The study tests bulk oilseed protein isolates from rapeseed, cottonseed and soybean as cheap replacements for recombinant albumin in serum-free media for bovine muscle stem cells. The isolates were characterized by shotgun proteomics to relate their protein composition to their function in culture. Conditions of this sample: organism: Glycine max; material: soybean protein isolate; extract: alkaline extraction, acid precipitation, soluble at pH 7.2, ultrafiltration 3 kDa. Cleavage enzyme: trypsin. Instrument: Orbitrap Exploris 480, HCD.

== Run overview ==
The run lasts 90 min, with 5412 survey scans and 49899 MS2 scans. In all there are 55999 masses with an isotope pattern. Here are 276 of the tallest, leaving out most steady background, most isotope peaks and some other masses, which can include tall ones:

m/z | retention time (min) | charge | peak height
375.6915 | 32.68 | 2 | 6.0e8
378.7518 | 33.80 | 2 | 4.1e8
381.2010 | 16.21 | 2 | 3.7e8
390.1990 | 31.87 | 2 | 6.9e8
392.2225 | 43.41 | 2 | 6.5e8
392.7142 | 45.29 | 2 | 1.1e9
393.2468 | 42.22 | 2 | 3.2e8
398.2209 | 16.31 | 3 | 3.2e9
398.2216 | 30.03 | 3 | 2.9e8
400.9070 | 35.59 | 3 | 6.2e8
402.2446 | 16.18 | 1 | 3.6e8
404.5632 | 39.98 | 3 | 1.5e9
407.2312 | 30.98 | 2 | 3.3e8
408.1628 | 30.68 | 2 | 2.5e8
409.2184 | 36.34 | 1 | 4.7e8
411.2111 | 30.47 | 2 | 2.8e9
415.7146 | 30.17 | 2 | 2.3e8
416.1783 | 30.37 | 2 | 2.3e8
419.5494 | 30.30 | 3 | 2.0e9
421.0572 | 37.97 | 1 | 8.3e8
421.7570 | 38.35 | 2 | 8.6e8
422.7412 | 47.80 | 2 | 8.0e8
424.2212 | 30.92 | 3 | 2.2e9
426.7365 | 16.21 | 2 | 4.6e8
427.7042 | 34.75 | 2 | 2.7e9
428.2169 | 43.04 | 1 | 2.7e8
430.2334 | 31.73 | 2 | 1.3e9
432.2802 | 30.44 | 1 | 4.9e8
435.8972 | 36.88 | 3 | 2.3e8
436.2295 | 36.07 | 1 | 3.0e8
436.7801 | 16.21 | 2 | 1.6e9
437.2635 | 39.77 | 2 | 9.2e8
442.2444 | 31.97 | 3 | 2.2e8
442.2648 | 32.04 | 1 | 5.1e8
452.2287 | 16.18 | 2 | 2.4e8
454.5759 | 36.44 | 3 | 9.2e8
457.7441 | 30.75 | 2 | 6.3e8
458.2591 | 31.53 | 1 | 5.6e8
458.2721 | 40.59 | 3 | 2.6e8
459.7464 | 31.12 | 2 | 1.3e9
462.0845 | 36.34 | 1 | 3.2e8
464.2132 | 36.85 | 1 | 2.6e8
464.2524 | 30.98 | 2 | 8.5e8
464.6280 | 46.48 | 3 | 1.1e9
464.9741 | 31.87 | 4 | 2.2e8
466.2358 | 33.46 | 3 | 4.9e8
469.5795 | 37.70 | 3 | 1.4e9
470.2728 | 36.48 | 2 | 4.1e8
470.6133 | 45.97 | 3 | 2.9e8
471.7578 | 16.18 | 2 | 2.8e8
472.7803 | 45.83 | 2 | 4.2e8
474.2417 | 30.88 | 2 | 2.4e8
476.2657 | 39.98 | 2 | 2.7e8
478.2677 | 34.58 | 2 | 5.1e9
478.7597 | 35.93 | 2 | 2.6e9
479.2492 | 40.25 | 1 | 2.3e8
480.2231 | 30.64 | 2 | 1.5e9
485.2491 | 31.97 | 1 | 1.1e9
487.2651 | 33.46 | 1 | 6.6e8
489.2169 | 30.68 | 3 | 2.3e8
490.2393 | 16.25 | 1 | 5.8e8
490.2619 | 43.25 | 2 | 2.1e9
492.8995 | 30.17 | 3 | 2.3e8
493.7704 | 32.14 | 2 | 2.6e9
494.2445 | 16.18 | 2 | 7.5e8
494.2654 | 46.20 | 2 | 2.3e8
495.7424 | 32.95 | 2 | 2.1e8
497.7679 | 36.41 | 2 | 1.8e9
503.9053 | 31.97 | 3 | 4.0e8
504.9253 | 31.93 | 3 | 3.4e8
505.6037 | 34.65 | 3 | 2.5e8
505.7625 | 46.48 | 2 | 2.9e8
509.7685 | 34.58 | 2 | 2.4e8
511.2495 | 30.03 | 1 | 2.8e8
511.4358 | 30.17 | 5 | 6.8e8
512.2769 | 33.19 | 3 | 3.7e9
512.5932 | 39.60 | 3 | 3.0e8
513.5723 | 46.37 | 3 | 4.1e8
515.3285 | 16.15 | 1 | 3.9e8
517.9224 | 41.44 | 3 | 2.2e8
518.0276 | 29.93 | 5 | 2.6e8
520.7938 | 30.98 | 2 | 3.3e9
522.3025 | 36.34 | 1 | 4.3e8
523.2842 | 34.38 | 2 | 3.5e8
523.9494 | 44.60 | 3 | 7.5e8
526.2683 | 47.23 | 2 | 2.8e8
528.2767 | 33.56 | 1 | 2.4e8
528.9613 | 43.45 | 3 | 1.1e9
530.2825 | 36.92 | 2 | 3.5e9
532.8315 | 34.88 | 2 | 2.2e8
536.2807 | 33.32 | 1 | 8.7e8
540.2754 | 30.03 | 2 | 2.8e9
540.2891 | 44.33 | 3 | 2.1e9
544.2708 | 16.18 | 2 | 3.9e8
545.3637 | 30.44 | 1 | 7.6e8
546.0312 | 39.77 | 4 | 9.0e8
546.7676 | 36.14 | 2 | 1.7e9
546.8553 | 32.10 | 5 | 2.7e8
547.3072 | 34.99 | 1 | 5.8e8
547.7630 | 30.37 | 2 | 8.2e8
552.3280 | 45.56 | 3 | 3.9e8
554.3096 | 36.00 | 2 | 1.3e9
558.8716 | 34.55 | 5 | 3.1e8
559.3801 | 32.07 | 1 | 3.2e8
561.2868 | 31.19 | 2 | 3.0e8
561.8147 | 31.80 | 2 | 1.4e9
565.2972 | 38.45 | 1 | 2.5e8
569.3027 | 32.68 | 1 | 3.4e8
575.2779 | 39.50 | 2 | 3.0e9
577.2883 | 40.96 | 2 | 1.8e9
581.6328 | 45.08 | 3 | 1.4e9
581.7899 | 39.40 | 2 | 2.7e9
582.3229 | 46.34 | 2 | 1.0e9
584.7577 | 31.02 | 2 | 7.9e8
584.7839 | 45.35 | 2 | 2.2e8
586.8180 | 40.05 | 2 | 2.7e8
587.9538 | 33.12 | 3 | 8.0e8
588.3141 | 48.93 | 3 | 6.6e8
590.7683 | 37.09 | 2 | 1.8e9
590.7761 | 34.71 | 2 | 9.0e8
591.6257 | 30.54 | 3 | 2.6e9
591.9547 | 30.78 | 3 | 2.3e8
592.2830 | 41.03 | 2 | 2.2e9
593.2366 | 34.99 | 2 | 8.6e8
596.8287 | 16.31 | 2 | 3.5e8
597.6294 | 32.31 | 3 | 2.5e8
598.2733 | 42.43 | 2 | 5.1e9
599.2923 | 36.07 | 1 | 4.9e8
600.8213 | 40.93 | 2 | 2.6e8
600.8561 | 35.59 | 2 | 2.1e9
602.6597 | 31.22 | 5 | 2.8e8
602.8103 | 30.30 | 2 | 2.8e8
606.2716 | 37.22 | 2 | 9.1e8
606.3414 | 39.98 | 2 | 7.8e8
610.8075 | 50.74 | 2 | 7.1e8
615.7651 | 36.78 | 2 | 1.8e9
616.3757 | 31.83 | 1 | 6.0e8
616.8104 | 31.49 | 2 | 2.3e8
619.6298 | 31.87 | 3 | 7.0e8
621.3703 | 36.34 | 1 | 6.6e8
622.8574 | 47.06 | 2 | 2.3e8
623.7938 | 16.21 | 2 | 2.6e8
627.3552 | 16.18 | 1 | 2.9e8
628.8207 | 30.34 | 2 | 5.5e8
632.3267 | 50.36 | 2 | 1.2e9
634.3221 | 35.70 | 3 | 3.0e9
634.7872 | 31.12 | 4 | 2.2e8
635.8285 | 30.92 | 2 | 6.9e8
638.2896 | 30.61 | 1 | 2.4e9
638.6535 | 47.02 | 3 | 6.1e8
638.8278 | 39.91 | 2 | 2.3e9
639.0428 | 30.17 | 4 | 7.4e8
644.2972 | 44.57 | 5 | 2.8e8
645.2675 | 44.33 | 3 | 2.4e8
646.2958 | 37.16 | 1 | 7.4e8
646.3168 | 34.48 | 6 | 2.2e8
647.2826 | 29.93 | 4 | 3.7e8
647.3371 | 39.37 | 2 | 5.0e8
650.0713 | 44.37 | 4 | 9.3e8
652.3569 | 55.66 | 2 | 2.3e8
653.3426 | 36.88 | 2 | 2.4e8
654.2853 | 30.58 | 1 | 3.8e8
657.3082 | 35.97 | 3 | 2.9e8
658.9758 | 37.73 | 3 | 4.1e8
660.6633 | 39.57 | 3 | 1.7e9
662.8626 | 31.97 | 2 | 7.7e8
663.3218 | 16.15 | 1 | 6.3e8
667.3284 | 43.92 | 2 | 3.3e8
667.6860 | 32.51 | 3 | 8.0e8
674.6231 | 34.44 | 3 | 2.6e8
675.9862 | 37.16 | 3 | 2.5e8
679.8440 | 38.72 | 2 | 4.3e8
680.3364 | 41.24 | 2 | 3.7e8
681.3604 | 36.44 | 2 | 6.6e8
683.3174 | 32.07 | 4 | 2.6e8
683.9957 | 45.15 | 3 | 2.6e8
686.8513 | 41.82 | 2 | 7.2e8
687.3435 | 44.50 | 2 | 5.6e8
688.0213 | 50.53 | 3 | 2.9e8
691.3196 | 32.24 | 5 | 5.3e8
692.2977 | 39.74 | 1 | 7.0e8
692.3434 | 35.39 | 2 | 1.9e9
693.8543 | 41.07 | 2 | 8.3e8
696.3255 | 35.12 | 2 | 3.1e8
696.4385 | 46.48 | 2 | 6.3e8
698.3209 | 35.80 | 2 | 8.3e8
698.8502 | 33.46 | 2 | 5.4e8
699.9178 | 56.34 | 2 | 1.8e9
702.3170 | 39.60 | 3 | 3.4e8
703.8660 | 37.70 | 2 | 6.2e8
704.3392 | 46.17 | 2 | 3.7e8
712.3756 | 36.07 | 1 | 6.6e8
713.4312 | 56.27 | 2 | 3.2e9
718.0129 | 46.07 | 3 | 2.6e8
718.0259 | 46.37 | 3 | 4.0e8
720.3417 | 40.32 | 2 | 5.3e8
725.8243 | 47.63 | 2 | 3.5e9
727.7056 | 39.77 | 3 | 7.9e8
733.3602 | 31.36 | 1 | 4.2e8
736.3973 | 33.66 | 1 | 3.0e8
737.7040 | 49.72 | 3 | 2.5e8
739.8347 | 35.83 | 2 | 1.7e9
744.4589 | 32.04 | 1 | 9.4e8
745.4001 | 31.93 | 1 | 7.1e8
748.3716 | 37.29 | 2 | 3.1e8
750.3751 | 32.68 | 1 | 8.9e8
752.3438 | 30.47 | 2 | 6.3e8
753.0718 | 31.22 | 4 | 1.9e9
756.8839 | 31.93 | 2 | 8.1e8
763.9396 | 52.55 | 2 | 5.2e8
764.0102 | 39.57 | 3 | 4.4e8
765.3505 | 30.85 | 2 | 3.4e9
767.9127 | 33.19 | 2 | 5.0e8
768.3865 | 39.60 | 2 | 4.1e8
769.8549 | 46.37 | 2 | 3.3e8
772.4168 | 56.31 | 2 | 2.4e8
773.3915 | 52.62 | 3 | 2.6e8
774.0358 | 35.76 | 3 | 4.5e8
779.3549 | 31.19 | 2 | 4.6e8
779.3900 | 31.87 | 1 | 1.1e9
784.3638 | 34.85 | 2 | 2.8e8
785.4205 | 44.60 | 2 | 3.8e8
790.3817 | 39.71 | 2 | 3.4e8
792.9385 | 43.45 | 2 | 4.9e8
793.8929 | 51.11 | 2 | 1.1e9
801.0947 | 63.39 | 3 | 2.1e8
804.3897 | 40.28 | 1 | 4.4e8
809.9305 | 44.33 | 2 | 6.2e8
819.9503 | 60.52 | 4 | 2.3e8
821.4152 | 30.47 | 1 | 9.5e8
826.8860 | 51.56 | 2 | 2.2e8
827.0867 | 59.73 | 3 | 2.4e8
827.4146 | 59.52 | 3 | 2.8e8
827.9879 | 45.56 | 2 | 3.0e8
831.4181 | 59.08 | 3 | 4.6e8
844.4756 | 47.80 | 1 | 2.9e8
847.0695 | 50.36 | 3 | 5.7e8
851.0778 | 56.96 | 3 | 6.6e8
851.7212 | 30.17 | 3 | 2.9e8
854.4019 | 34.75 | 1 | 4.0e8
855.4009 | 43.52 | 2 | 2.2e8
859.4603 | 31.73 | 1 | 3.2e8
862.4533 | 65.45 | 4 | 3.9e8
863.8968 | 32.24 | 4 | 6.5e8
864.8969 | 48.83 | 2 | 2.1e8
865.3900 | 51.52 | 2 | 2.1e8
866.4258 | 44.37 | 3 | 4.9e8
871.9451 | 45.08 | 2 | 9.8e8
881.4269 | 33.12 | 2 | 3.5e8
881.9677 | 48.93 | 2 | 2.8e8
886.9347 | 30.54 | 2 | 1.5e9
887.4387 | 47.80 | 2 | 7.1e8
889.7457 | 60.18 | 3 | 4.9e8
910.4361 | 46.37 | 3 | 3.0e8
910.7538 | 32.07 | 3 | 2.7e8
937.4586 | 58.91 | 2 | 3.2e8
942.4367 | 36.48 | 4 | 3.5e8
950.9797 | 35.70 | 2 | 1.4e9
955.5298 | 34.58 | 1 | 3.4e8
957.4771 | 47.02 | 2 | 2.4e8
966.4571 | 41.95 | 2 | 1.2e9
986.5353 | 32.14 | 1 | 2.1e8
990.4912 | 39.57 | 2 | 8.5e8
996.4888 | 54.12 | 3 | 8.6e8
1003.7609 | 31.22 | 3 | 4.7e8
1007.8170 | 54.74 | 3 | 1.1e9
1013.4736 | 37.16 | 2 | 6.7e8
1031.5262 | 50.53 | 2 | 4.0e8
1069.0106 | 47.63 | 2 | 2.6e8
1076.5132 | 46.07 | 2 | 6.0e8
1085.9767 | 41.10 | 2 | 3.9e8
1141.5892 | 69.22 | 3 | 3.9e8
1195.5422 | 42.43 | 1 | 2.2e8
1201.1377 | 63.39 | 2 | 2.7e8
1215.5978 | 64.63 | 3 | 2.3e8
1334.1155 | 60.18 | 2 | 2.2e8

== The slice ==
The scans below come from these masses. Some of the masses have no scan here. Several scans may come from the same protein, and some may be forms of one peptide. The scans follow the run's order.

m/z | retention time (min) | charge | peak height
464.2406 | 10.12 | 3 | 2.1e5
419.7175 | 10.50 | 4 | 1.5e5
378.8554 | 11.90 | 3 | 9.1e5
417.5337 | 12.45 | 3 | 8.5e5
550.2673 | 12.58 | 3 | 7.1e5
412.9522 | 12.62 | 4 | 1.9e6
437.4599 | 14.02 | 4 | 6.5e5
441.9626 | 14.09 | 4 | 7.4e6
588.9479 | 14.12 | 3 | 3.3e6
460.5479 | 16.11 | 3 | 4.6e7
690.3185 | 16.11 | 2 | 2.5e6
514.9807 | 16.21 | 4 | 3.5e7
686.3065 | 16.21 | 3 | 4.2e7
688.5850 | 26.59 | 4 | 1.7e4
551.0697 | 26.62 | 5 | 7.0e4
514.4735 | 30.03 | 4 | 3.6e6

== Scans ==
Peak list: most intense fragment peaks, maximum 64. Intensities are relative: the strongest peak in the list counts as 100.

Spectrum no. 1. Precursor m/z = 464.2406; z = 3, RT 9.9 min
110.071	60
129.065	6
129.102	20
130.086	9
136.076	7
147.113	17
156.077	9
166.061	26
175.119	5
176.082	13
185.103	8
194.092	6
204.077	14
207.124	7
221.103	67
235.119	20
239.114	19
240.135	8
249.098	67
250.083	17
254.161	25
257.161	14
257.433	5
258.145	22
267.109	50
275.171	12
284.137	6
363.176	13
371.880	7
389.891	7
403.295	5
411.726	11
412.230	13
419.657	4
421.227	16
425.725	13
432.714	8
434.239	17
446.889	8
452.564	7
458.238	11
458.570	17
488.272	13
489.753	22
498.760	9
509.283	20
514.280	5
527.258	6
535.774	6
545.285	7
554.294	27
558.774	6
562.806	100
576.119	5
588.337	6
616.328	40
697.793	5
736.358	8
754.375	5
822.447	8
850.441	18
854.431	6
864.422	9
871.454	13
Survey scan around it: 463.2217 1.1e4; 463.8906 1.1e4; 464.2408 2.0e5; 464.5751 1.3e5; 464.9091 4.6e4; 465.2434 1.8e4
Ion assignments: 147.113 = y1 +K, 275.171 = y2 +Q, 412.230 = y3 +H, 509.283 = y4 +P, 871.454 = y7 +PHQ, 514.280 = y8^2+ +R, 562.806 = y9^2+ +P, 421.227 = y10^3+ +H, 267.109 = b2 +EH, 754.375 = b6, 558.774 = b9^2+ +QPH, 129.102 = y1-H2O, 130.086 = y1-NH3, 257.161 = y2-H2O, 258.145 = y2-NH3, 854.431 = y7-NH3, 554.294 = y9-NH3^2+, 249.098 = b2-H2O, 736.358 = b6-H2O, 864.422 = b7-H2O, 432.714 = b7-H2O^2+, 239.114 = a2, 458.238 = p-H2O^3+, 458.570 = p-NH3^3+, 207.124 = int. HP-CO, 235.119 = int. HP, 254.161 = int. PR, 363.176 = int. PHQ, 488.272 = int. HPRP, 616.328 = int. PRPHQ, 110.071 = H immonium
Sequences that fit:
#1 EHPRPHQPHQK - 99%

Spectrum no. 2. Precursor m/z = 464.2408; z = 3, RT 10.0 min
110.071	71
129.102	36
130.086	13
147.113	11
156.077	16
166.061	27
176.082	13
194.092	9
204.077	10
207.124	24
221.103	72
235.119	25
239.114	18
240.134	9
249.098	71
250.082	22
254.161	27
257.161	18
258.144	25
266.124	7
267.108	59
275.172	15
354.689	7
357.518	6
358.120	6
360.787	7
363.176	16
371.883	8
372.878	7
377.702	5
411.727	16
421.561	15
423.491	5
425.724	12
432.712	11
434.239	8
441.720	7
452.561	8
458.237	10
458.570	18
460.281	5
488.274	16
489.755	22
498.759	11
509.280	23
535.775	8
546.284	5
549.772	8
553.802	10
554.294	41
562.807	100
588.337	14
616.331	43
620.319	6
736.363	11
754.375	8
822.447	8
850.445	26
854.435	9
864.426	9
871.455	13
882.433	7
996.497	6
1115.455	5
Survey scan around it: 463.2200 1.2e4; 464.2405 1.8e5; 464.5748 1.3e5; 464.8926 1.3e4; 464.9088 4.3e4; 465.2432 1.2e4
The same precursor as scan 1 and at about the same time. The peaks in common include scan 1's b2, b6, y1, y2, y4, y7 and y9^2+.
Ion assignments: 147.113 = y1 +K, 275.172 = y2 +Q, 509.280 = y4 +PH, 871.455 = y7 +PHQ, 562.807 = y9^2+ +PR, 267.108 = b2 +EH, 754.375 = b6, 882.433 = b7 +Q, 441.720 = b7^2+, 129.102 = y1-H2O, 130.086 = y1-NH3, 257.161 = y2-H2O, 258.144 = y2-NH3, 620.319 = y5-NH3, 854.435 = y7-NH3, 554.294 = y9-NH3^2+, 249.098 = b2-H2O, 736.363 = b6-H2O, 864.426 = b7-H2O, 432.712 = b7-H2O^2+, 549.772 = b9-H2O^2+, 239.114 = a2, 458.237 = p-H2O^3+, 458.570 = p-NH3^3+, 207.124 = int. HP-CO, 235.119 = int. HP, 254.161 = int. PR, 266.124 = int. HQ, 363.176 = int. PHQ, 488.274 = int. HPRP, 616.331 = int. PRPHQ, 110.071 = H immonium
Sequences that fit:
#1 EHPRPHQPHQK - 99%

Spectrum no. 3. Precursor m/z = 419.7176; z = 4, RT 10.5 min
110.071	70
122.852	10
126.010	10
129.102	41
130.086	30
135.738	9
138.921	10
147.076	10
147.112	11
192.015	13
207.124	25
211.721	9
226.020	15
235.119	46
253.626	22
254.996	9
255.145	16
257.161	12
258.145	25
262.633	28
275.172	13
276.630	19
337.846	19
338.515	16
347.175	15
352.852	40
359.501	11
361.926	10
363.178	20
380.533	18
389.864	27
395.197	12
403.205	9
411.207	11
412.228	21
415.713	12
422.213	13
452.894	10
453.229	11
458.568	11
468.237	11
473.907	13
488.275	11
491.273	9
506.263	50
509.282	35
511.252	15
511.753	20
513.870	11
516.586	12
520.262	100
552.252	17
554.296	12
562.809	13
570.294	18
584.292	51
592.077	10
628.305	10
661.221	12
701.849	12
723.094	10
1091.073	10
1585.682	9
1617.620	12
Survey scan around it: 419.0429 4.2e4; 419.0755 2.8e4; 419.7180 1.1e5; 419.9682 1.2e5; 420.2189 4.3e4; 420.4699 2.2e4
Against scan 2, this peptide measures about 285.14 Da heavier. Recurring here: scan 2's y1, y2, y4 and y9^2+. Shifted by that mass, divided by the ion's charge: that scan's b2 to 552.252 (b4 here), b7^2+ to 584.292 (b9^2+ here).
Ion assignments: 147.112 = y1 +K, 275.172 = y2 +Q, 412.228 = y3 +H, 509.282 = y4 +P, 255.145 = y4^2+, 562.809 = y9^2+, 552.252 = b4, 276.630 = b4^2+, 403.205 = b6^2+ +PR, 520.262 = b8^2+ +PH, 347.175 = b8^3+, 584.292 = b9^2+ +Q, 389.864 = b9^3+, 422.213 = b10^3+ +P, 129.102 = y1-H2O, 130.086 = y1-NH3, 257.161 = y2-H2O, 258.145 = y2-NH3, 491.273 = y4-H2O, 554.296 = y9-NH3^2+, 511.252 = b8-H2O^2+, 511.753 = b8-NH3^2+, 207.124 = int. HP-CO, 235.119 = int. HP, 363.178 = int. PHQ, 488.275 = int. HPRP, 110.071 = H immonium
Sequences that fit:
#1 EREHPRPHQPHQK - 99%

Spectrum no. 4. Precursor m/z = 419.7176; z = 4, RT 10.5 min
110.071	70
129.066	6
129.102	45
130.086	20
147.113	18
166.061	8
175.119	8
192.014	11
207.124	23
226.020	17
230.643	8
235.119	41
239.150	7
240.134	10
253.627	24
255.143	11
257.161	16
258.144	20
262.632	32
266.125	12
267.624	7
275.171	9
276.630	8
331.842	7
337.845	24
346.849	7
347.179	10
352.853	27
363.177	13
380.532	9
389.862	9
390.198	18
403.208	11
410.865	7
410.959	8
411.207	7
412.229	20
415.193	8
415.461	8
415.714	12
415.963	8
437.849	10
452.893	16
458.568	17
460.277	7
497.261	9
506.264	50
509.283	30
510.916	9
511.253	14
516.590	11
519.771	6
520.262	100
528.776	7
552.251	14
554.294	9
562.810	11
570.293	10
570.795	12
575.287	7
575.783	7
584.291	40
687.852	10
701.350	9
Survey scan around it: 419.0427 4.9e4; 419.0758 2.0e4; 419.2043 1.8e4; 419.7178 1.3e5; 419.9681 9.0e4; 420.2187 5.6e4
Same precursor as scan 3 and at about the same time. Recurring here: scan 3's b9^2+, b9^3+, y1, y2, y3, y4, y4^2+ and y9^2+.
Ion assignments: 147.113 = y1 +K, 275.171 = y2 +Q, 412.229 = y3 +H, 509.283 = y4 +P, 255.143 = y4^2+, 562.810 = y9^2+, 415.193 = b3 +ERE, 552.251 = b4 +H, 276.630 = b4^2+, 403.208 = b6^2+ +PR, 520.262 = b8^2+ +PH, 347.179 = b8^3+, 584.291 = b9^2+ +Q, 389.862 = b9^3+, 701.350 = b11^2+ +PH, 129.102 = y1-H2O, 130.086 = y1-NH3, 257.161 = y2-H2O, 258.144 = y2-NH3, 554.294 = y9-NH3^2+, 267.624 = b4-H2O^2+, 511.253 = b8-H2O^2+, 575.287 = b9-H2O^2+, 575.783 = b9-NH3^2+, 415.461 = p-NH3^4+, 207.124 = int. HP-CO, 235.119 = int. HP, 266.125 = int. HQ, 363.177 = int. PHQ, 110.071 = H immonium, 415.714 = p-NH3^4+ isotope, 415.963 = p-NH3^4+ 2nd isotope
Sequences that fit:
#1 EREHPRPHQPHQK - 99%

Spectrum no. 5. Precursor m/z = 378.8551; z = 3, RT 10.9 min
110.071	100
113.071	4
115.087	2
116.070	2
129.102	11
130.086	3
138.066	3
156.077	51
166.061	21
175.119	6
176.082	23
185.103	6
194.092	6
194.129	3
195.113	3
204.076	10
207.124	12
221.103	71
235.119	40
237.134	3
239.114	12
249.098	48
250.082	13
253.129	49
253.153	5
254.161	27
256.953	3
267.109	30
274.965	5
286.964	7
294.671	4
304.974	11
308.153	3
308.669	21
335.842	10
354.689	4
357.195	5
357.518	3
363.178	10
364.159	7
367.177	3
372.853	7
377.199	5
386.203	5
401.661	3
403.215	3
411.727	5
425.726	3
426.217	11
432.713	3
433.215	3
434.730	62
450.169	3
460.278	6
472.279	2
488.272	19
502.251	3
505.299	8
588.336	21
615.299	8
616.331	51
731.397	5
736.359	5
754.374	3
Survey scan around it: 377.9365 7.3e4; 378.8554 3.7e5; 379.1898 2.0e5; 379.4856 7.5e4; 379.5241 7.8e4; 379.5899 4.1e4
Against scan 1, the neutral mass is about 256.16 Da lighter. The peaks in common include that scan's b2 and b6. Shifted by that mass, divided by the ion's charge: scan 1's y3 to 156.077 (y1 here), y4 to 253.129 (y2 here), y7 to 615.299 (y5 here), y8^2+ to 386.203 (y6^2+ here), y9^2+ to 434.730 (y7^2+ here).
Ion assignments: 156.077 = y1 +H, 253.129 = y2 +P, 615.299 = y5 +PHQ, 308.153 = y5^2+, 386.203 = y6^2+ +R, 434.730 = y7^2+ +P, 335.842 = y8^3+ +H, 267.109 = b2 +EH, 364.159 = b3 +P, 754.374 = b6 +RPH, 138.066 = y1-H2O, 235.119 = y2-H2O, 363.178 = y3-H2O, 426.217 = y7-NH3^2+, 249.098 = b2-H2O, 502.251 = b4-H2O, 736.359 = b6-H2O, 432.713 = b7-H2O^2+, 239.114 = a2, 372.853 = p-H2O^3+, 254.161 = int. PR, 488.272 = int. HPRP, 616.331 = int. PRPHQ, 110.071 = H immonium
Sequences that fit:
#1 EHPRPHQPH - 99%

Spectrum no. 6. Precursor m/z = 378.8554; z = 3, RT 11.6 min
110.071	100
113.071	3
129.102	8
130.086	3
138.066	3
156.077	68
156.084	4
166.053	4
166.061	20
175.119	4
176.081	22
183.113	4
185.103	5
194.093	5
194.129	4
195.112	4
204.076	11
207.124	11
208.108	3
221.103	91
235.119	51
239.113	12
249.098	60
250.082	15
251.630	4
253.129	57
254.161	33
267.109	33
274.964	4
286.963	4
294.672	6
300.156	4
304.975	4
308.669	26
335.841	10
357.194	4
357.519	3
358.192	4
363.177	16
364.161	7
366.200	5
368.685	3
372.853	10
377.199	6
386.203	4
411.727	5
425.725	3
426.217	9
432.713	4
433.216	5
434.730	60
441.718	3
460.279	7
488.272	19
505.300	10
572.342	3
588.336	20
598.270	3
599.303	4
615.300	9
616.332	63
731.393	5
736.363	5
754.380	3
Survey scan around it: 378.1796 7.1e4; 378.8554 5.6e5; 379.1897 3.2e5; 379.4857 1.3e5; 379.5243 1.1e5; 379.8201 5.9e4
Same precursor as scan 5. The peaks in common include that scan's b3, b6, y1, y2, y5, y6^2+, y7^2+ and y8^3+.
Ion assignments: 156.077 = y1 +H, 253.129 = y2 +P, 615.300 = y5 +PHQ, 386.203 = y6^2+ +R, 434.730 = y7^2+ +P, 335.841 = y8^3+ +H, 267.109 = b2 +EH, 364.161 = b3 +P, 754.380 = b6 +RPH, 441.718 = b7^2+ +Q, 138.066 = y1-H2O, 235.119 = y2-H2O, 363.177 = y3-H2O, 598.270 = y5-NH3, 426.217 = y7-NH3^2+, 249.098 = b2-H2O, 251.630 = b4-H2O^2+, 599.303 = b5-H2O, 300.156 = b5-H2O^2+, 736.363 = b6-H2O, 368.685 = b6-H2O^2+, 432.713 = b7-H2O^2+, 239.113 = a2, 372.853 = p-H2O^3+, 254.161 = int. PR, 488.272 = int. HPRP, 616.332 = int. PRPHQ, 110.071 = H immonium
Sequences that fit:
#1 EHPRPHQPH - 99%

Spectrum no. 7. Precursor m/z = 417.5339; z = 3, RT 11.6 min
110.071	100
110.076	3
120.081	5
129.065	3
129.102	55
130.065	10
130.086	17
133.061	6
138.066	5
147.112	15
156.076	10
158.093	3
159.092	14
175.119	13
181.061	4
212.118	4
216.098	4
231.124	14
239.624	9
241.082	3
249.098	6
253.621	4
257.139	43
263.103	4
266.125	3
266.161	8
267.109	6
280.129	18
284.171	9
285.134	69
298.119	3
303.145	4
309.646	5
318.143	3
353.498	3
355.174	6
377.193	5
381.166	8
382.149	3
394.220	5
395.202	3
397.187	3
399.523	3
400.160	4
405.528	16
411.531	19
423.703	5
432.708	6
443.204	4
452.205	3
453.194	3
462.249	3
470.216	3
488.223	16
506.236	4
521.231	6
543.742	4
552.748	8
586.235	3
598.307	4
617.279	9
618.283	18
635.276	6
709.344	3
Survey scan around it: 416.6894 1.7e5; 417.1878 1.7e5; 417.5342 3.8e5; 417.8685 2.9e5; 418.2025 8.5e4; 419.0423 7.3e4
Ion assignments: 147.112 = y1 +K, 284.171 = y2 +H, 598.307 = y4 +WQ, 432.708 = y6^2+ +HE, 552.748 = b8^2+, 129.102 = y1-H2O, 130.086 = y1-NH3, 266.161 = y2-H2O, 394.220 = y3-H2O, 395.202 = y3-NH3, 709.344 = y5-H2O, 355.174 = y5-H2O^2+, 423.703 = y6-H2O^2+, 241.082 = b2-H2O, 506.236 = b4-H2O, 253.621 = b4-H2O^2+, 635.276 = b5-H2O, 318.143 = b5-H2O^2+, 543.742 = b8-H2O^2+, 411.531 = p-H2O^3+, 452.205 = int. WQH, 110.071 = H immonium, 159.092 = W immonium
Sequences that fit:
#1 EEKHEWQHK - 99%

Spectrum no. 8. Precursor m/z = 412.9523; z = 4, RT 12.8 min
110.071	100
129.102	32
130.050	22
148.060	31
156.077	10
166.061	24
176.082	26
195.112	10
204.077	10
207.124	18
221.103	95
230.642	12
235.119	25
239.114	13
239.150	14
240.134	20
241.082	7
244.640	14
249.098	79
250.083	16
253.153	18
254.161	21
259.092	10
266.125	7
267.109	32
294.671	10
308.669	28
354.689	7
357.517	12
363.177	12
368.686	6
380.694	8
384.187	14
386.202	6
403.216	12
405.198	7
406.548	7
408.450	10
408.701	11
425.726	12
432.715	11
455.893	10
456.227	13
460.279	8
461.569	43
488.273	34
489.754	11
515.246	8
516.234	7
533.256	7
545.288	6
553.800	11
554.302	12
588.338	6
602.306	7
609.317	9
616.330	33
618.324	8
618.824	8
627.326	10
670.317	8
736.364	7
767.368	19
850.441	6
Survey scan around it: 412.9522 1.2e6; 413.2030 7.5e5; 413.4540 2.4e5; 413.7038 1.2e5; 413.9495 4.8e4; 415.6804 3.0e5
Relative to scan 2, the neutral mass is about 258.08 Da heavier. Shared peaks include scan 2's b2. Shifted by that mass: that scan's y1 to 405.198 (y3 here), y2 to 533.256 (y4 here), y4 to 767.368 (y6 here).
Ion assignments: 148.060 = y1 +E, 405.198 = y3 +KE, 533.256 = y4 +Q, 670.317 = y5 +H, 767.368 = y6 +P, 384.187 = y6^2+, 461.569 = y11^3+, 380.694 = y12^4+ +H, 267.109 = b2 +EH, 130.050 = y1-H2O, 259.092 = y2-H2O, 515.246 = y4-H2O, 516.234 = y4-NH3, 249.098 = b2-H2O, 736.364 = b6-H2O, 368.686 = b6-H2O^2+, 432.715 = b7-H2O^2+, 239.114 = a2, 408.450 = p-H2O^4+, 408.701 = p-NH3^4+, 363.177 = int. PHQ, 386.202 = int. QKE, 488.273 = int. HPRP, 616.330 = int. PRPHQ, 110.071 = H immonium
Sequences that fit:
#1 EHPRPHQPHQKEE - 99%

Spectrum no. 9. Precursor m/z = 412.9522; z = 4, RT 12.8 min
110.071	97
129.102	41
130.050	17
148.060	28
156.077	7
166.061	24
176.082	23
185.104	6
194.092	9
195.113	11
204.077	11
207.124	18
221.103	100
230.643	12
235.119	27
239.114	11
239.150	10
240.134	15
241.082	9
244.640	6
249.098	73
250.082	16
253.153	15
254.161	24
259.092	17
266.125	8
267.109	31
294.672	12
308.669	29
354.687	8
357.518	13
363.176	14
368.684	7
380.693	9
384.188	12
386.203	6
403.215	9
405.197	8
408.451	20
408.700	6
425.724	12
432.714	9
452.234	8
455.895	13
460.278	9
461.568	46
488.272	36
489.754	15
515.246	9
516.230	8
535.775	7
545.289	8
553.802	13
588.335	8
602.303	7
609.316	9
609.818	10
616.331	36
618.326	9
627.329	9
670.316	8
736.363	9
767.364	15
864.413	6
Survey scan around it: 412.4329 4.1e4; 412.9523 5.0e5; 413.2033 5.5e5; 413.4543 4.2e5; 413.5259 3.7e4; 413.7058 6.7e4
The same precursor as scan 8 and at about the same time. Recurring here: that scan's b2, y1, y3, y5, y6, y6^2+, y11^3+ and y12^4+.
Ion assignments: 148.060 = y1 +E, 405.197 = y3 +KE, 670.316 = y5 +HQ, 767.364 = y6 +P, 384.188 = y6^2+, 461.568 = y11^3+, 380.693 = y12^4+ +H, 267.109 = b2 +EH, 130.050 = y1-H2O, 259.092 = y2-H2O, 515.246 = y4-H2O, 516.230 = y4-NH3, 249.098 = b2-H2O, 736.363 = b6-H2O, 368.684 = b6-H2O^2+, 864.413 = b7-H2O, 432.714 = b7-H2O^2+, 239.114 = a2, 408.451 = p-H2O^4+, 408.700 = p-NH3^4+, 363.176 = int. PHQ, 386.203 = int. QKE, 488.272 = int. HPRP, 616.331 = int. PRPHQ, 110.071 = H immonium
Sequences that fit:
#1 EHPRPHQPHQKEE - 80%

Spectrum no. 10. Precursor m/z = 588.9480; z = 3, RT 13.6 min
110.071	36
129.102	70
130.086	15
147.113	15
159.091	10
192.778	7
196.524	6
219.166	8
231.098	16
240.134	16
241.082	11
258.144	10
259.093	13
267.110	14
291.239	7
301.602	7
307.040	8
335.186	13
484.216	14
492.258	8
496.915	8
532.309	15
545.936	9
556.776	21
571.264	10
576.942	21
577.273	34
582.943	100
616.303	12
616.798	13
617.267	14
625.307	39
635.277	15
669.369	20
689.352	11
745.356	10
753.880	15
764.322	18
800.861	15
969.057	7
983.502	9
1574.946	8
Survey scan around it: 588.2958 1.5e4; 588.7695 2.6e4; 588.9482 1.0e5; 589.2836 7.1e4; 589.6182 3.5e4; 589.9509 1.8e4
Ion assignments: 147.113 = y1 +K, 532.309 = y4 +KQE, 669.369 = y5 +H, 335.186 = y5^2+, 983.502 = y7 +WQ, 492.258 = y7^2+, 556.776 = y8^2+ +E, 625.307 = y9^2+ +H, 689.352 = y10^2+ +K, 753.880 = y11^2+ +E, 545.936 = y12^3+ +E, 259.093 = b2 +EE, 617.267 = b9^2+, 745.356 = b11^2+ +KQ, 129.102 = y1-H2O, 130.086 = y1-NH3, 258.144 = y2-H2O, 616.303 = y9-H2O^2+, 616.798 = y9-NH3^2+, 241.082 = b2-H2O, 635.277 = b5-H2O, 764.322 = b6-H2O, 800.861 = b12-H2O^2+, 231.098 = a2, 582.943 = p-H2O^3+, 267.110 = int. HE, 110.071 = H immonium, 159.091 = W immonium
Sequences that fit:
#1 EEEKHEWQHKQEK - 99%

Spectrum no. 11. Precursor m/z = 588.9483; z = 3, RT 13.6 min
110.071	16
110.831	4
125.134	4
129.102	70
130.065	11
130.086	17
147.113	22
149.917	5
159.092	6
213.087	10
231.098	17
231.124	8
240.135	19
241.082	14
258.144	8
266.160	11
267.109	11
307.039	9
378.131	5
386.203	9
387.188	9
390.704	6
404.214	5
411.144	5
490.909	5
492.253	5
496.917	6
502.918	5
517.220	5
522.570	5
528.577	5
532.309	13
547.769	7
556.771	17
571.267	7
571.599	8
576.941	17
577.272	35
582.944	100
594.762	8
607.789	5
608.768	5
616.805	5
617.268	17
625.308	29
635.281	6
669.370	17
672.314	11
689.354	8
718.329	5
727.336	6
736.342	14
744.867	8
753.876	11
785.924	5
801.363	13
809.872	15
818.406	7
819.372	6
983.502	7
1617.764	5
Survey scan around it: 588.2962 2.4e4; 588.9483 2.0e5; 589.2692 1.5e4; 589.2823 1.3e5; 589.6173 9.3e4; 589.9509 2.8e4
Same precursor as scan 10 and at about the same time. Shared peaks include that scan's y1, y4, y5, y7, y7^2+, y9^2+, y10^2+ and y11^2+.
Ion assignments: 147.113 = y1 +K, 404.214 = y3 +QE, 532.309 = y4 +K, 669.370 = y5 +H, 983.502 = y7 +WQ, 492.253 = y7^2+, 625.308 = y9^2+ +HE, 689.354 = y10^2+ +K, 753.876 = y11^2+ +E, 502.918 = y11^3+, 617.268 = b9^2+, 809.872 = b12^2+ +KQE, 129.102 = y1-H2O, 130.086 = y1-NH3, 258.144 = y2-H2O, 386.203 = y3-H2O, 387.188 = y3-NH3, 390.704 = y6-NH3^2+, 547.769 = y8-H2O^2+, 744.867 = y11-H2O^2+, 1617.764 = y12-H2O, 241.082 = b2-H2O, 635.281 = b5-H2O, 672.314 = b10-H2O^2+, 736.342 = b11-H2O^2+, 231.098 = a2, 582.944 = p-H2O^3+, 266.160 = int. KH, 267.109 = int. HE, 110.071 = H immonium, 159.092 = W immonium
Sequences that fit:
#1 EEEKHEWQHKQEK - 99%

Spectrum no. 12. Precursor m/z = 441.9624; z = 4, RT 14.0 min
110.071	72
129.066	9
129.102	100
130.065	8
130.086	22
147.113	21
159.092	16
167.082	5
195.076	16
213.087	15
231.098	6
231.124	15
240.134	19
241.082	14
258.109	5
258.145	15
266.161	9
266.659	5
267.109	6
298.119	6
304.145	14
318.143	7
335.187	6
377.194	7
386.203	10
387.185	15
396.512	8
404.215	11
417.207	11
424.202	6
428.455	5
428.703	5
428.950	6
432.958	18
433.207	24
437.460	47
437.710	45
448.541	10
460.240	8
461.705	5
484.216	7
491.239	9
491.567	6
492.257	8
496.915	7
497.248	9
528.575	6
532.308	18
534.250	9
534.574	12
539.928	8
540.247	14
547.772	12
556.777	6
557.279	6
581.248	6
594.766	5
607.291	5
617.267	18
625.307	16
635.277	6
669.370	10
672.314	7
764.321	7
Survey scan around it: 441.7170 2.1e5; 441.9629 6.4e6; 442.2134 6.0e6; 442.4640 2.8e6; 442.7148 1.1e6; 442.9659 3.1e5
Same neutral mass as scan 10, at another charge and at about the same time. Shared peaks include scan 10's b9^2+, y1, y4, y5, y5^2+, y7^2+, y8^2+ and y9^2+.
Ion assignments: 147.113 = y1 +K, 404.215 = y3 +QE, 532.308 = y4 +K, 266.659 = y4^2+, 669.370 = y5 +H, 335.187 = y5^2+, 492.257 = y7^2+ +WQ, 556.777 = y8^2+ +E, 625.307 = y9^2+ +H, 417.207 = y9^3+, 617.267 = b9^2+, 540.247 = b12^3+ +KQE, 129.102 = y1-H2O, 130.086 = y1-NH3, 258.145 = y2-H2O, 386.203 = y3-H2O, 387.185 = y3-NH3, 547.772 = y8-H2O^2+, 241.082 = b2-H2O, 635.277 = b5-H2O, 318.143 = b5-H2O^2+, 764.321 = b6-H2O, 672.314 = b10-H2O^2+, 231.098 = a2, 437.460 = p-H2O^4+, 437.710 = p-NH3^4+, 258.109 = int. QE, 266.161 = int. KH, 267.109 = int. HE, 581.248 = int. HEWQ, 110.071 = H immonium, 159.092 = W immonium, 557.279 = y8^2+ isotope
Sequences that fit:
#1 EEEKHEWQHKQEK - 99%

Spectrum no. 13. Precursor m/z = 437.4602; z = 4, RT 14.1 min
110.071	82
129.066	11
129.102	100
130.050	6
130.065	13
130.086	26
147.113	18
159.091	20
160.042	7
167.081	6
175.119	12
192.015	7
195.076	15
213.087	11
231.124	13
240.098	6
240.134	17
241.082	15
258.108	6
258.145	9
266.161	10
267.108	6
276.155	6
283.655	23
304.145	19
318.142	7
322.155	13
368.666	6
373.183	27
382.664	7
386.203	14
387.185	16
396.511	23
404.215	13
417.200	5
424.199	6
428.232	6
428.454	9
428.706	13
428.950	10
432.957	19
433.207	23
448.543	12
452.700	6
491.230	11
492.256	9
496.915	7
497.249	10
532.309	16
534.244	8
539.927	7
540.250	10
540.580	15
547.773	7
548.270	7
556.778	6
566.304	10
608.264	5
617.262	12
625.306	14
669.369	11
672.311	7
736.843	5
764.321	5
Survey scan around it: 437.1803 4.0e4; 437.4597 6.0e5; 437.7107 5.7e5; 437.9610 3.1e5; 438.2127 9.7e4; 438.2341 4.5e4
Ion assignments: 147.113 = y1 +K, 276.155 = y2 +E, 404.215 = y3 +Q, 532.309 = y4 +K, 669.369 = y5 +H, 492.256 = y7^2+ +WQ, 556.778 = y8^2+ +E, 625.306 = y9^2+ +H, 496.915 = y11^3+ +E(-h2o)K, 539.927 = y12^3+ +E, 318.142 = b5^2+, 764.321 = b6 +E, 382.664 = b6^2+, 608.264 = b9^2+ +WQH, 672.311 = b10^2+ +K, 448.543 = b10^3+, 491.230 = b11^3+ +Q, 534.244 = b12^3+ +E, 129.102 = y1-H2O, 130.086 = y1-NH3, 258.145 = y2-H2O, 386.203 = y3-H2O, 387.185 = y3-NH3, 547.773 = y8-H2O^2+, 548.270 = y8-NH3^2+, 241.082 = b2-H2O, 617.262 = b5-H2O, 432.957 = p-H2O^4+, 433.207 = p-NH3^4+, 240.098 = int. QE-H2O, 240.134 = int. E(-h2o)K, 258.108 = int. QE, 266.161 = int. KH, 267.108 = int. HE, 110.071 = H immonium, 159.091 = W immonium, 497.249 = y11^3+ isotope
Sequences that fit:
#1 EEE(-h2o)KHEWQHKQEK - 40%
#2 EE(-h2o)EKHEWQHKQEK - 25%
#3 E(-h2o)EEKHEWQHKQEK - 20%

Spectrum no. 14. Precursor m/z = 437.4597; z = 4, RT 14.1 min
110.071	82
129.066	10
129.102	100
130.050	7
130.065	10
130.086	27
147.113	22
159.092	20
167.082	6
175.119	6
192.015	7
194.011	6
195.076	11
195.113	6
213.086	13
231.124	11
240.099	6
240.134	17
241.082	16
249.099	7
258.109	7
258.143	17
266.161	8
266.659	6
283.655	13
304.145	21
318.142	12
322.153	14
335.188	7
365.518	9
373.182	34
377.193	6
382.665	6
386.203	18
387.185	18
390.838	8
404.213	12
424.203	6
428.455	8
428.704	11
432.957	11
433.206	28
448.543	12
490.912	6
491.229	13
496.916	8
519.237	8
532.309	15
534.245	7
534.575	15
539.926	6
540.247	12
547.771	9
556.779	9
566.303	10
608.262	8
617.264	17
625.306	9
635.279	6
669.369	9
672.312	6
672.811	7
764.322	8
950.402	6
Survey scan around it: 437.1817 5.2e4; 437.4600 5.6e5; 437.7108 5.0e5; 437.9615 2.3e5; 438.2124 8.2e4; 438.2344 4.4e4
Ion assignments: 147.113 = y1 +K, 404.213 = y3 +QE, 532.309 = y4 +K, 266.659 = y4^2+, 669.369 = y5 +H, 335.188 = y5^2+, 556.779 = y8^2+ +EWQ, 625.306 = y9^2+ +H, 496.916 = y11^3+ +E(-h2o)K, 539.926 = y12^3+ +E, 635.279 = b5, 318.142 = b5^2+, 764.322 = b6 +E, 382.665 = b6^2+, 950.402 = b7 +W, 608.262 = b9^2+ +QH, 672.312 = b10^2+ +K, 448.543 = b10^3+, 491.229 = b11^3+ +Q, 534.245 = b12^3+ +E, 129.102 = y1-H2O, 130.086 = y1-NH3, 258.143 = y2-H2O, 386.203 = y3-H2O, 387.185 = y3-NH3, 547.771 = y8-H2O^2+, 241.082 = b2-H2O, 617.264 = b5-H2O, 432.957 = p-H2O^4+, 433.206 = p-NH3^4+, 240.099 = int. QE-H2O, 240.134 = int. E(-h2o)K, 258.109 = int. QE, 266.161 = int. KH, 377.193 = int. E(-h2o)KH, 110.071 = H immonium, 159.092 = W immonium, 672.811 = b10^2+ isotope
Sequences that fit:
#1 EEE(-h2o)KHEWQHKQEK - 40%
#2 EE(-h2o)EKHEWQHKQEK - 30%
#3 E(-h2o)EEKHEWQHKQEK - 20%

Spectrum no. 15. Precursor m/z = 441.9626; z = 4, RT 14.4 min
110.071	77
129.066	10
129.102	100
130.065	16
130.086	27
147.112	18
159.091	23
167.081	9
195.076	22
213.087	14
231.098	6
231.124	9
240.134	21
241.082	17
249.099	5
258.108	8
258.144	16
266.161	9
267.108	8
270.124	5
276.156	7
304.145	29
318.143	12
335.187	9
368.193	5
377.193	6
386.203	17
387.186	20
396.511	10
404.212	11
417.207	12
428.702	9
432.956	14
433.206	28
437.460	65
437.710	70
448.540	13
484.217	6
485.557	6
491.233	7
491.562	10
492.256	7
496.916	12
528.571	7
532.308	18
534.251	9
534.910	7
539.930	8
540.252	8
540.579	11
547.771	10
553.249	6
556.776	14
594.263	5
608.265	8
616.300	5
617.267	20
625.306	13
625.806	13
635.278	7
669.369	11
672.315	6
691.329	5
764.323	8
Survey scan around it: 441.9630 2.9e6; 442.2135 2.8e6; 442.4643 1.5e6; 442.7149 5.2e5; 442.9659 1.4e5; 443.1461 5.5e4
The same precursor as scan 12 and at about the same time. The peaks in common include that scan's y3, y4, y5, y5^2+, y7^2+, y8^2+, y9^2+ and y9^3+.
Ion assignments: 147.112 = y1 +K, 276.156 = y2 +E, 404.212 = y3 +Q, 532.308 = y4 +K, 669.369 = y5 +H, 335.187 = y5^2+, 492.256 = y7^2+ +WQ, 556.776 = y8^2+ +E, 625.306 = y9^2+ +H, 417.207 = y9^3+, 617.267 = b9^2+, 129.102 = y1-H2O, 130.086 = y1-NH3, 258.144 = y2-H2O, 386.203 = y3-H2O, 387.186 = y3-NH3, 547.771 = y8-H2O^2+, 616.300 = y9-H2O^2+, 241.082 = b2-H2O, 635.278 = b5-H2O, 318.143 = b5-H2O^2+, 764.323 = b6-H2O, 608.265 = b9-H2O^2+, 672.315 = b10-H2O^2+, 231.098 = a2, 437.460 = p-H2O^4+, 437.710 = p-NH3^4+, 249.099 = int. HE-H2O, 258.108 = int. QE, 266.161 = int. KH, 267.108 = int. HE, 110.071 = H immonium, 159.091 = W immonium, 625.806 = y9^2+ isotope
Sequences that fit:
#1 EEEKHEWQHKQEK - 99%

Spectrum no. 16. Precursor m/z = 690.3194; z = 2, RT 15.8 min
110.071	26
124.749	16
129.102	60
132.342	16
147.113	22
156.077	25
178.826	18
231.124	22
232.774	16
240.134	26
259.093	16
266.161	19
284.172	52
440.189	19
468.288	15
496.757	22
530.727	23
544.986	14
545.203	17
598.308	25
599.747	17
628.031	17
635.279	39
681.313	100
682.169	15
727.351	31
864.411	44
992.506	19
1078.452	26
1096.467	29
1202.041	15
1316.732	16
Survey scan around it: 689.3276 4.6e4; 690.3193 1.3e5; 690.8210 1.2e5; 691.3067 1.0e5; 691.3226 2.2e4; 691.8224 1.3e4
Relative to scan 7, this peptide measures about 129.04 Da heavier. Shared peaks include that scan's y1, y2 and y4.
Ion assignments: 147.113 = y1 +K, 284.172 = y2 +H, 598.308 = y4 +WQ, 727.351 = y5 +E, 864.411 = y6 +H, 992.506 = y7 +K, 496.757 = y7^2+, 259.093 = b2 +EE, 1096.467 = b8, 129.102 = y1-H2O, 266.161 = y2-H2O, 635.279 = b5-H2O, 1078.452 = b8-H2O, 681.313 = p-H2O^2+, 110.071 = H immonium
Sequences that fit:
#1 EEEKHEWQHK - 99%

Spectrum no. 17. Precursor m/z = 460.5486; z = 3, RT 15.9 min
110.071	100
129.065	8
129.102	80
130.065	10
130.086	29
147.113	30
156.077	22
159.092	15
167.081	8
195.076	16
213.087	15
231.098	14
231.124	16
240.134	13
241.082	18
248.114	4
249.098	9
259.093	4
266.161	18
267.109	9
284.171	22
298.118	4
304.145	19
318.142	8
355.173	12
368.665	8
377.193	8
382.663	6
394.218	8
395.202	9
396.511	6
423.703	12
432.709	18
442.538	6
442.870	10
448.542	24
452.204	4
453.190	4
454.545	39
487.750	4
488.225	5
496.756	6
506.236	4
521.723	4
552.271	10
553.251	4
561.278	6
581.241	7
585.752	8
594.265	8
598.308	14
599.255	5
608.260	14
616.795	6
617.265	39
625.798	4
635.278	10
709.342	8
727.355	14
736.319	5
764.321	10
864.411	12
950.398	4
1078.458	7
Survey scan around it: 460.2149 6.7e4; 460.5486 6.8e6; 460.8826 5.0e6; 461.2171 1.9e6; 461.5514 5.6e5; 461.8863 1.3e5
The same neutral mass as scan 16, in a different charge state and at about the same time. Shared peaks include that scan's b2, y1, y2, y4, y5, y6 and y7^2+.
Ion assignments: 147.113 = y1 +K, 284.171 = y2 +H, 598.308 = y4 +WQ, 727.355 = y5 +E, 864.411 = y6 +H, 432.709 = y6^2+, 496.756 = y7^2+ +K, 561.278 = y8^2+ +E, 625.798 = y9^2+ +E, 259.093 = b2 +EE, 617.265 = b9^2+, 129.102 = y1-H2O, 130.086 = y1-NH3, 266.161 = y2-H2O, 394.218 = y3-H2O, 395.202 = y3-NH3, 709.342 = y5-H2O, 355.173 = y5-H2O^2+, 423.703 = y6-H2O^2+, 487.750 = y7-H2O^2+, 552.271 = y8-H2O^2+, 616.795 = y9-H2O^2+, 241.082 = b2-H2O, 635.278 = b5-H2O, 318.142 = b5-H2O^2+, 764.321 = b6-H2O, 382.663 = b6-H2O^2+, 950.398 = b7-H2O, 1078.458 = b8-H2O, 608.260 = b9-H2O^2+, 231.098 = a2, 454.545 = p-H2O^3+, 249.098 = int. HE-H2O, 267.109 = int. HE, 452.204 = int. WQH, 453.190 = int. HEW, 110.071 = H immonium, 159.092 = W immonium
Sequences that fit:
#1 EEEKHEWQHK - 99%

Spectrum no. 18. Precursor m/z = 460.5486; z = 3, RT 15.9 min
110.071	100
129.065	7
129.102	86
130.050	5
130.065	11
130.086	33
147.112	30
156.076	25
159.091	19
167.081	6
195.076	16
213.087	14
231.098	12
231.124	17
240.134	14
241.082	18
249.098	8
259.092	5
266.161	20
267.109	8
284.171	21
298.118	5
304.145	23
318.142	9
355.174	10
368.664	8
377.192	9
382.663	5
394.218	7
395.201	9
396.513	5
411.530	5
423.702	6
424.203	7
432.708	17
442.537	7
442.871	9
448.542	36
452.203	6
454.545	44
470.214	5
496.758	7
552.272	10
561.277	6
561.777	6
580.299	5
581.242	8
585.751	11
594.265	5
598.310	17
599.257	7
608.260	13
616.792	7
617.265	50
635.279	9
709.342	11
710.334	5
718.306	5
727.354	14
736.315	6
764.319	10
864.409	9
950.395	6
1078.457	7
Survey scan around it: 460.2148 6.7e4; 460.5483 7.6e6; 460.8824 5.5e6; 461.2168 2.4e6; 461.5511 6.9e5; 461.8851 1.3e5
Same precursor as scan 17 and at about the same time. The peaks in common include scan 17's y1, y2, y4, y5, y6, y6^2+, y7^2+ and y8^2+.
Ion assignments: 147.112 = y1 +K, 284.171 = y2 +H, 598.310 = y4 +WQ, 727.354 = y5 +E, 864.409 = y6 +H, 432.708 = y6^2+, 496.758 = y7^2+ +K, 561.277 = y8^2+ +E, 259.092 = b2 +EE, 617.265 = b9^2+, 129.102 = y1-H2O, 130.086 = y1-NH3, 266.161 = y2-H2O, 394.218 = y3-H2O, 395.201 = y3-NH3, 580.299 = y4-H2O, 709.342 = y5-H2O, 355.174 = y5-H2O^2+, 423.702 = y6-H2O^2+, 552.272 = y8-H2O^2+, 616.792 = y9-H2O^2+, 241.082 = b2-H2O, 635.279 = b5-H2O, 318.142 = b5-H2O^2+, 764.319 = b6-H2O, 382.663 = b6-H2O^2+, 950.395 = b7-H2O, 1078.457 = b8-H2O, 608.260 = b9-H2O^2+, 231.098 = a2, 454.545 = p-H2O^3+, 249.098 = int. HE-H2O, 267.109 = int. HE, 452.203 = int. WQH, 581.242 = int. HEWQ, 110.071 = H immonium, 159.091 = W immonium, 561.777 = y8^2+ isotope
Sequences that fit:
#1 EEEKHEWQHK - 99%

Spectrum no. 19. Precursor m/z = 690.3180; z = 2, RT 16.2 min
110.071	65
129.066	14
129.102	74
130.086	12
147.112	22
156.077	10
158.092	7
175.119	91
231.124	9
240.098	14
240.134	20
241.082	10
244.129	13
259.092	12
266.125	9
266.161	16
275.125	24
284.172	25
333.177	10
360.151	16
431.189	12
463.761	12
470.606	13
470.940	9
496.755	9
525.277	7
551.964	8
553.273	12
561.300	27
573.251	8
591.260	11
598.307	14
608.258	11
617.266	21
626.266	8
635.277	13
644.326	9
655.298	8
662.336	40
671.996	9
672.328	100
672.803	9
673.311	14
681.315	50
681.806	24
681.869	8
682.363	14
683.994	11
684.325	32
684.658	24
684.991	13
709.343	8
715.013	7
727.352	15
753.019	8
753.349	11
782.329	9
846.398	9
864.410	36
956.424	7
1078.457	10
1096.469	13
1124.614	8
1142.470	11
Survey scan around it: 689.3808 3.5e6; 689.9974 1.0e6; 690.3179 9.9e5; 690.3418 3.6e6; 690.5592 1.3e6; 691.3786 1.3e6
Same neutral mass as scan 17, in a different charge state and at about the same time. Shared peaks include that scan's b2, b9^2+, y1, y2, y4, y5, y6 and y7^2+.
Ion assignments: 147.112 = y1 +K, 284.172 = y2 +H, 598.307 = y4 +WQ, 727.352 = y5 +E, 864.410 = y6 +H, 496.755 = y7^2+ +K, 259.092 = b2 +EE, 782.329 = b6, 1096.469 = b8 +WQ, 617.266 = b9^2+ +H, 129.102 = y1-H2O, 130.086 = y1-NH3, 266.161 = y2-H2O, 709.343 = y5-H2O, 846.398 = y6-H2O, 241.082 = b2-H2O, 635.277 = b5-H2O, 1078.457 = b8-H2O, 608.258 = b9-H2O^2+, 681.315 = p-H2O^2+, 681.806 = p-NH3^2+, 110.071 = H immonium
Sequences that fit:
#1 EEEKHEWQHK - 99%

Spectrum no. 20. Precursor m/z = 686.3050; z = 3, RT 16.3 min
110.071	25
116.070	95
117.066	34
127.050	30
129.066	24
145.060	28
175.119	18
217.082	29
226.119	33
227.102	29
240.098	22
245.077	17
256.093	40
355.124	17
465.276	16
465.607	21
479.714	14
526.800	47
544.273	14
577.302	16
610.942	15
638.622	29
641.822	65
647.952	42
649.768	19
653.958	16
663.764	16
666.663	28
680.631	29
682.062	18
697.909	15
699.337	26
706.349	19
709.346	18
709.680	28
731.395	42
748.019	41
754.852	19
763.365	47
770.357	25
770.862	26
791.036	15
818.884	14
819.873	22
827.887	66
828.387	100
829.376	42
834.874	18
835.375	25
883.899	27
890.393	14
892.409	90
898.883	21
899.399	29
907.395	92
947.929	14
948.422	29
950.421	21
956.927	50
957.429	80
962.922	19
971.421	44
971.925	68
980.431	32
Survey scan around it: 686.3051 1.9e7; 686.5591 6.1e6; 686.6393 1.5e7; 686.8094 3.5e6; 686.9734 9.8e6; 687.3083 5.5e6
Ion assignments: 116.070 = y1 +P, 731.395 = y6, 577.302 = y9^2+ +REH, 641.822 = y10^2+ +E, 699.337 = y11^2+ +D, 763.365 = y12^2+ +Q, 827.887 = y13^2+ +E, 892.409 = y14^2+ +E, 956.927 = y15^2+ +E, 145.060 = b2 +GS, 663.764 = b11^2+, 907.395 = b15^2+, 971.421 = b16^2+ +Q, 226.119 = y2-H2O, 227.102 = y2-NH3, 754.852 = y12-NH3^2+, 818.884 = y13-H2O^2+, 883.899 = y14-NH3^2+, 947.929 = y15-H2O^2+, 948.422 = y15-NH3^2+, 127.050 = b2-H2O, 256.093 = b3-H2O, 898.883 = b15-NH3^2+, 117.066 = a2, 680.631 = p-NH3^3+, 217.082 = int. SE, 245.077 = int. DE, 110.071 = H immonium, 828.387 = y13^2+ isotope, 957.429 = y15^2+ isotope, 971.925 = b16^2+ isotope
Sequences that fit:
#1 GSEEEQDEREHPRPHQP - 99%

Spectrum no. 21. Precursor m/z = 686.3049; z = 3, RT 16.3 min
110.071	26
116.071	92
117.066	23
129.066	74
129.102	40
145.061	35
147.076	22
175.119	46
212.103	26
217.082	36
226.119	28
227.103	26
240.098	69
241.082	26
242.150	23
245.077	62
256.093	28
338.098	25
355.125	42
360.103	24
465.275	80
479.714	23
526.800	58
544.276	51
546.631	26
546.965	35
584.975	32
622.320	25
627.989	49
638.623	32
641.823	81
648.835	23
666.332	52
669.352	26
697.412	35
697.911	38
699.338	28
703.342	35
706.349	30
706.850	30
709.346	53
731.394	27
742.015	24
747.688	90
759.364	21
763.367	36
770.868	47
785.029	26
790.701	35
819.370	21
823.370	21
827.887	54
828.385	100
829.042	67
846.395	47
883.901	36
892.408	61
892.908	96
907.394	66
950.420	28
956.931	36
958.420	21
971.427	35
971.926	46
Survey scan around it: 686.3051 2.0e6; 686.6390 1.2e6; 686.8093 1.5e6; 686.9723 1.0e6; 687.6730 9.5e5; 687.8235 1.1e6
The same precursor as scan 20 and at about the same time. Shared peaks include that scan's y1, y6, y10^2+, y11^2+, y12^2+, y13^2+, y14^2+ and y15^2+.
Ion assignments: 116.071 = y1 +P, 731.394 = y6, 641.823 = y10^2+, 699.338 = y11^2+ +D, 763.367 = y12^2+ +Q, 827.887 = y13^2+ +E, 892.408 = y14^2+ +E, 956.931 = y15^2+ +E, 145.061 = b2 +GS, 907.394 = b15^2+, 971.427 = b16^2+ +Q, 226.119 = y2-H2O, 227.103 = y2-NH3, 819.370 = y13-NH3^2+, 883.901 = y14-NH3^2+, 256.093 = b3-H2O, 117.066 = a2, 110.071 = H immonium, 828.385 = y13^2+ isotope, 892.908 = y14^2+ isotope, 971.926 = b16^2+ isotope
Sequences that fit:
#1 GSEEEQDEREHPRPHQP - 99%

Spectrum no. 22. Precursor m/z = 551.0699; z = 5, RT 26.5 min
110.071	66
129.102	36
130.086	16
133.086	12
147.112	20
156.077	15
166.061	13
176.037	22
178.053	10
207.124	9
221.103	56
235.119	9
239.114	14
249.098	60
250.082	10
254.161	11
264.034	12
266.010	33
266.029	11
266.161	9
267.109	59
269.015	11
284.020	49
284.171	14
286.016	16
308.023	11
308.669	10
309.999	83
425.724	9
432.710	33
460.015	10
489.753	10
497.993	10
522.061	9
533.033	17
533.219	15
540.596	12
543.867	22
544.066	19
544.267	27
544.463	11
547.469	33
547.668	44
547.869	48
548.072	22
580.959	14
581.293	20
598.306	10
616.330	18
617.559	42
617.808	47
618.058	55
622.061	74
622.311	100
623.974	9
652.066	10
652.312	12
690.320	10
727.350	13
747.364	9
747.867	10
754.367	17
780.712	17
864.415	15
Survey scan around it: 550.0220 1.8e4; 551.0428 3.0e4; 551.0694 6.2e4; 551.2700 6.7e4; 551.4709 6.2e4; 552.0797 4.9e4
Relative to scan 2, this peptide measures about 1360.61 Da heavier. Shared peaks include scan 2's b2, b6 and y1.
Ion assignments: 147.112 = y1 +K, 284.171 = y2 +H, 598.306 = y4 +WQ, 727.350 = y5 +E, 864.415 = y6 +H, 432.710 = y6^2+, 690.320 = y10^2+, 623.974 = y14^3+, 267.109 = b2 +EH, 754.367 = b6, 544.267 = b13^3+, 780.712 = b18^3+, 129.102 = y1-H2O, 130.086 = y1-NH3, 266.161 = y2-H2O, 249.098 = b2-H2O, 239.114 = a2, 547.469 = p-H2O^5+, 547.668 = p-NH3^5+, 616.330 = int. PRPHQ, 110.071 = H immonium, 547.869 = p-NH3^5+ isotope, 548.072 = p-NH3^5+ 2nd isotope
Sequences that fit:
#1 EHPRPHQPHQKEEEKHEWQHK - 99%

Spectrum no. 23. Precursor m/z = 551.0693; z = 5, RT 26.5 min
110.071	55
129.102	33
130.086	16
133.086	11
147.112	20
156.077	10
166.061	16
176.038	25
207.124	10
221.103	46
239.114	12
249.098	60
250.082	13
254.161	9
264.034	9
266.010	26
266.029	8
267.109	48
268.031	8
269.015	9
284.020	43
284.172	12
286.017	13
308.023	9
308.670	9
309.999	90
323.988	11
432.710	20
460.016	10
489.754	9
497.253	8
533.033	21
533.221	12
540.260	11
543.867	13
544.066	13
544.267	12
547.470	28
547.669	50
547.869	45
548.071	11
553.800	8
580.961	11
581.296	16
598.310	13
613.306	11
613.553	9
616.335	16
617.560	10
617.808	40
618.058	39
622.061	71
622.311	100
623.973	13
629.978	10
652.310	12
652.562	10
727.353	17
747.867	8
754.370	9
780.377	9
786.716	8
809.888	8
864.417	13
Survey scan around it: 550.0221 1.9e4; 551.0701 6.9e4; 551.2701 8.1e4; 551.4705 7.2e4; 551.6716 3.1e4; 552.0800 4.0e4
Same precursor as scan 22 and at about the same time. The peaks in common include scan 22's b13^3+, y1, y2, y4, y5, y6, y6^2+ and y14^3+.
Ion assignments: 147.112 = y1 +K, 284.172 = y2 +H, 598.310 = y4 +WQ, 727.353 = y5 +E, 864.417 = y6 +H, 432.710 = y6^2+, 623.973 = y14^3+, 267.109 = b2 +EH, 754.370 = b6, 544.267 = b13^3+, 629.978 = b15^3+ +EK, 129.102 = y1-H2O, 130.086 = y1-NH3, 809.888 = y12-NH3^2+, 249.098 = b2-H2O, 239.114 = a2, 547.470 = p-H2O^5+, 547.669 = p-NH3^5+, 616.335 = int. PRPHQ, 110.071 = H immonium, 547.869 = p-NH3^5+ isotope, 548.071 = p-NH3^5+ 2nd isotope
Sequences that fit:
#1 EHPRPHQPHQKEEEKHEWQHK - 90%

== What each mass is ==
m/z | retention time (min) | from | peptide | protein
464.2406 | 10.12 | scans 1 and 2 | EHPRPHQPHQK | CG-1
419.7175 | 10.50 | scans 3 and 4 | EREHPRPHQPHQK | CG-1
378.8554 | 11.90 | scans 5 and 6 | EHPRPHQPH | CG-1
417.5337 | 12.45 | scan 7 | EEKHEWQHK | CG-1
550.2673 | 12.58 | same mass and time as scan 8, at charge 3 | EHPRPHQPHQKEE | CG-1
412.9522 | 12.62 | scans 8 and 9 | EHPRPHQPHQKEE | CG-1
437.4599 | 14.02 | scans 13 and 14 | EEE(-h2o)KHEWQHKQEK (site uncertain) | CG-1
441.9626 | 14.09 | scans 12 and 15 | EEEKHEWQHKQEK | CG-1
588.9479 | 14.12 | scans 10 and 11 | EEEKHEWQHKQEK | CG-1
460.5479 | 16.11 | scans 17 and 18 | EEEKHEWQHK | CG-1
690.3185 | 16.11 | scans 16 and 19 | EEEKHEWQHK | CG-1
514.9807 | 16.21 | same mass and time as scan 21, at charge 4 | GSEEEQDEREHPRPHQP | CG-1
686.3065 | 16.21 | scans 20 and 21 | GSEEEQDEREHPRPHQP | CG-1
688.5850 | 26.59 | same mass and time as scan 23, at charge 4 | EHPRPHQPHQKEEEKHEWQHK | CG-1
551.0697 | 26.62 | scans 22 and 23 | EHPRPHQPHQKEEEKHEWQHK | CG-1
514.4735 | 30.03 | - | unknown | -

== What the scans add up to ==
- Scans 1, 2, 3, 4, 5, 6, 7, 8, 10, 11, 12, 13, 14, 15, 16, 17, 18, 19, 20, 21, 22 and 23: 9 peptides of Beta-conglycinin alpha' subunit (CG-1, P11827). These scans cover residues 136-168 of its 621 residues. Scan 9 may belong here too.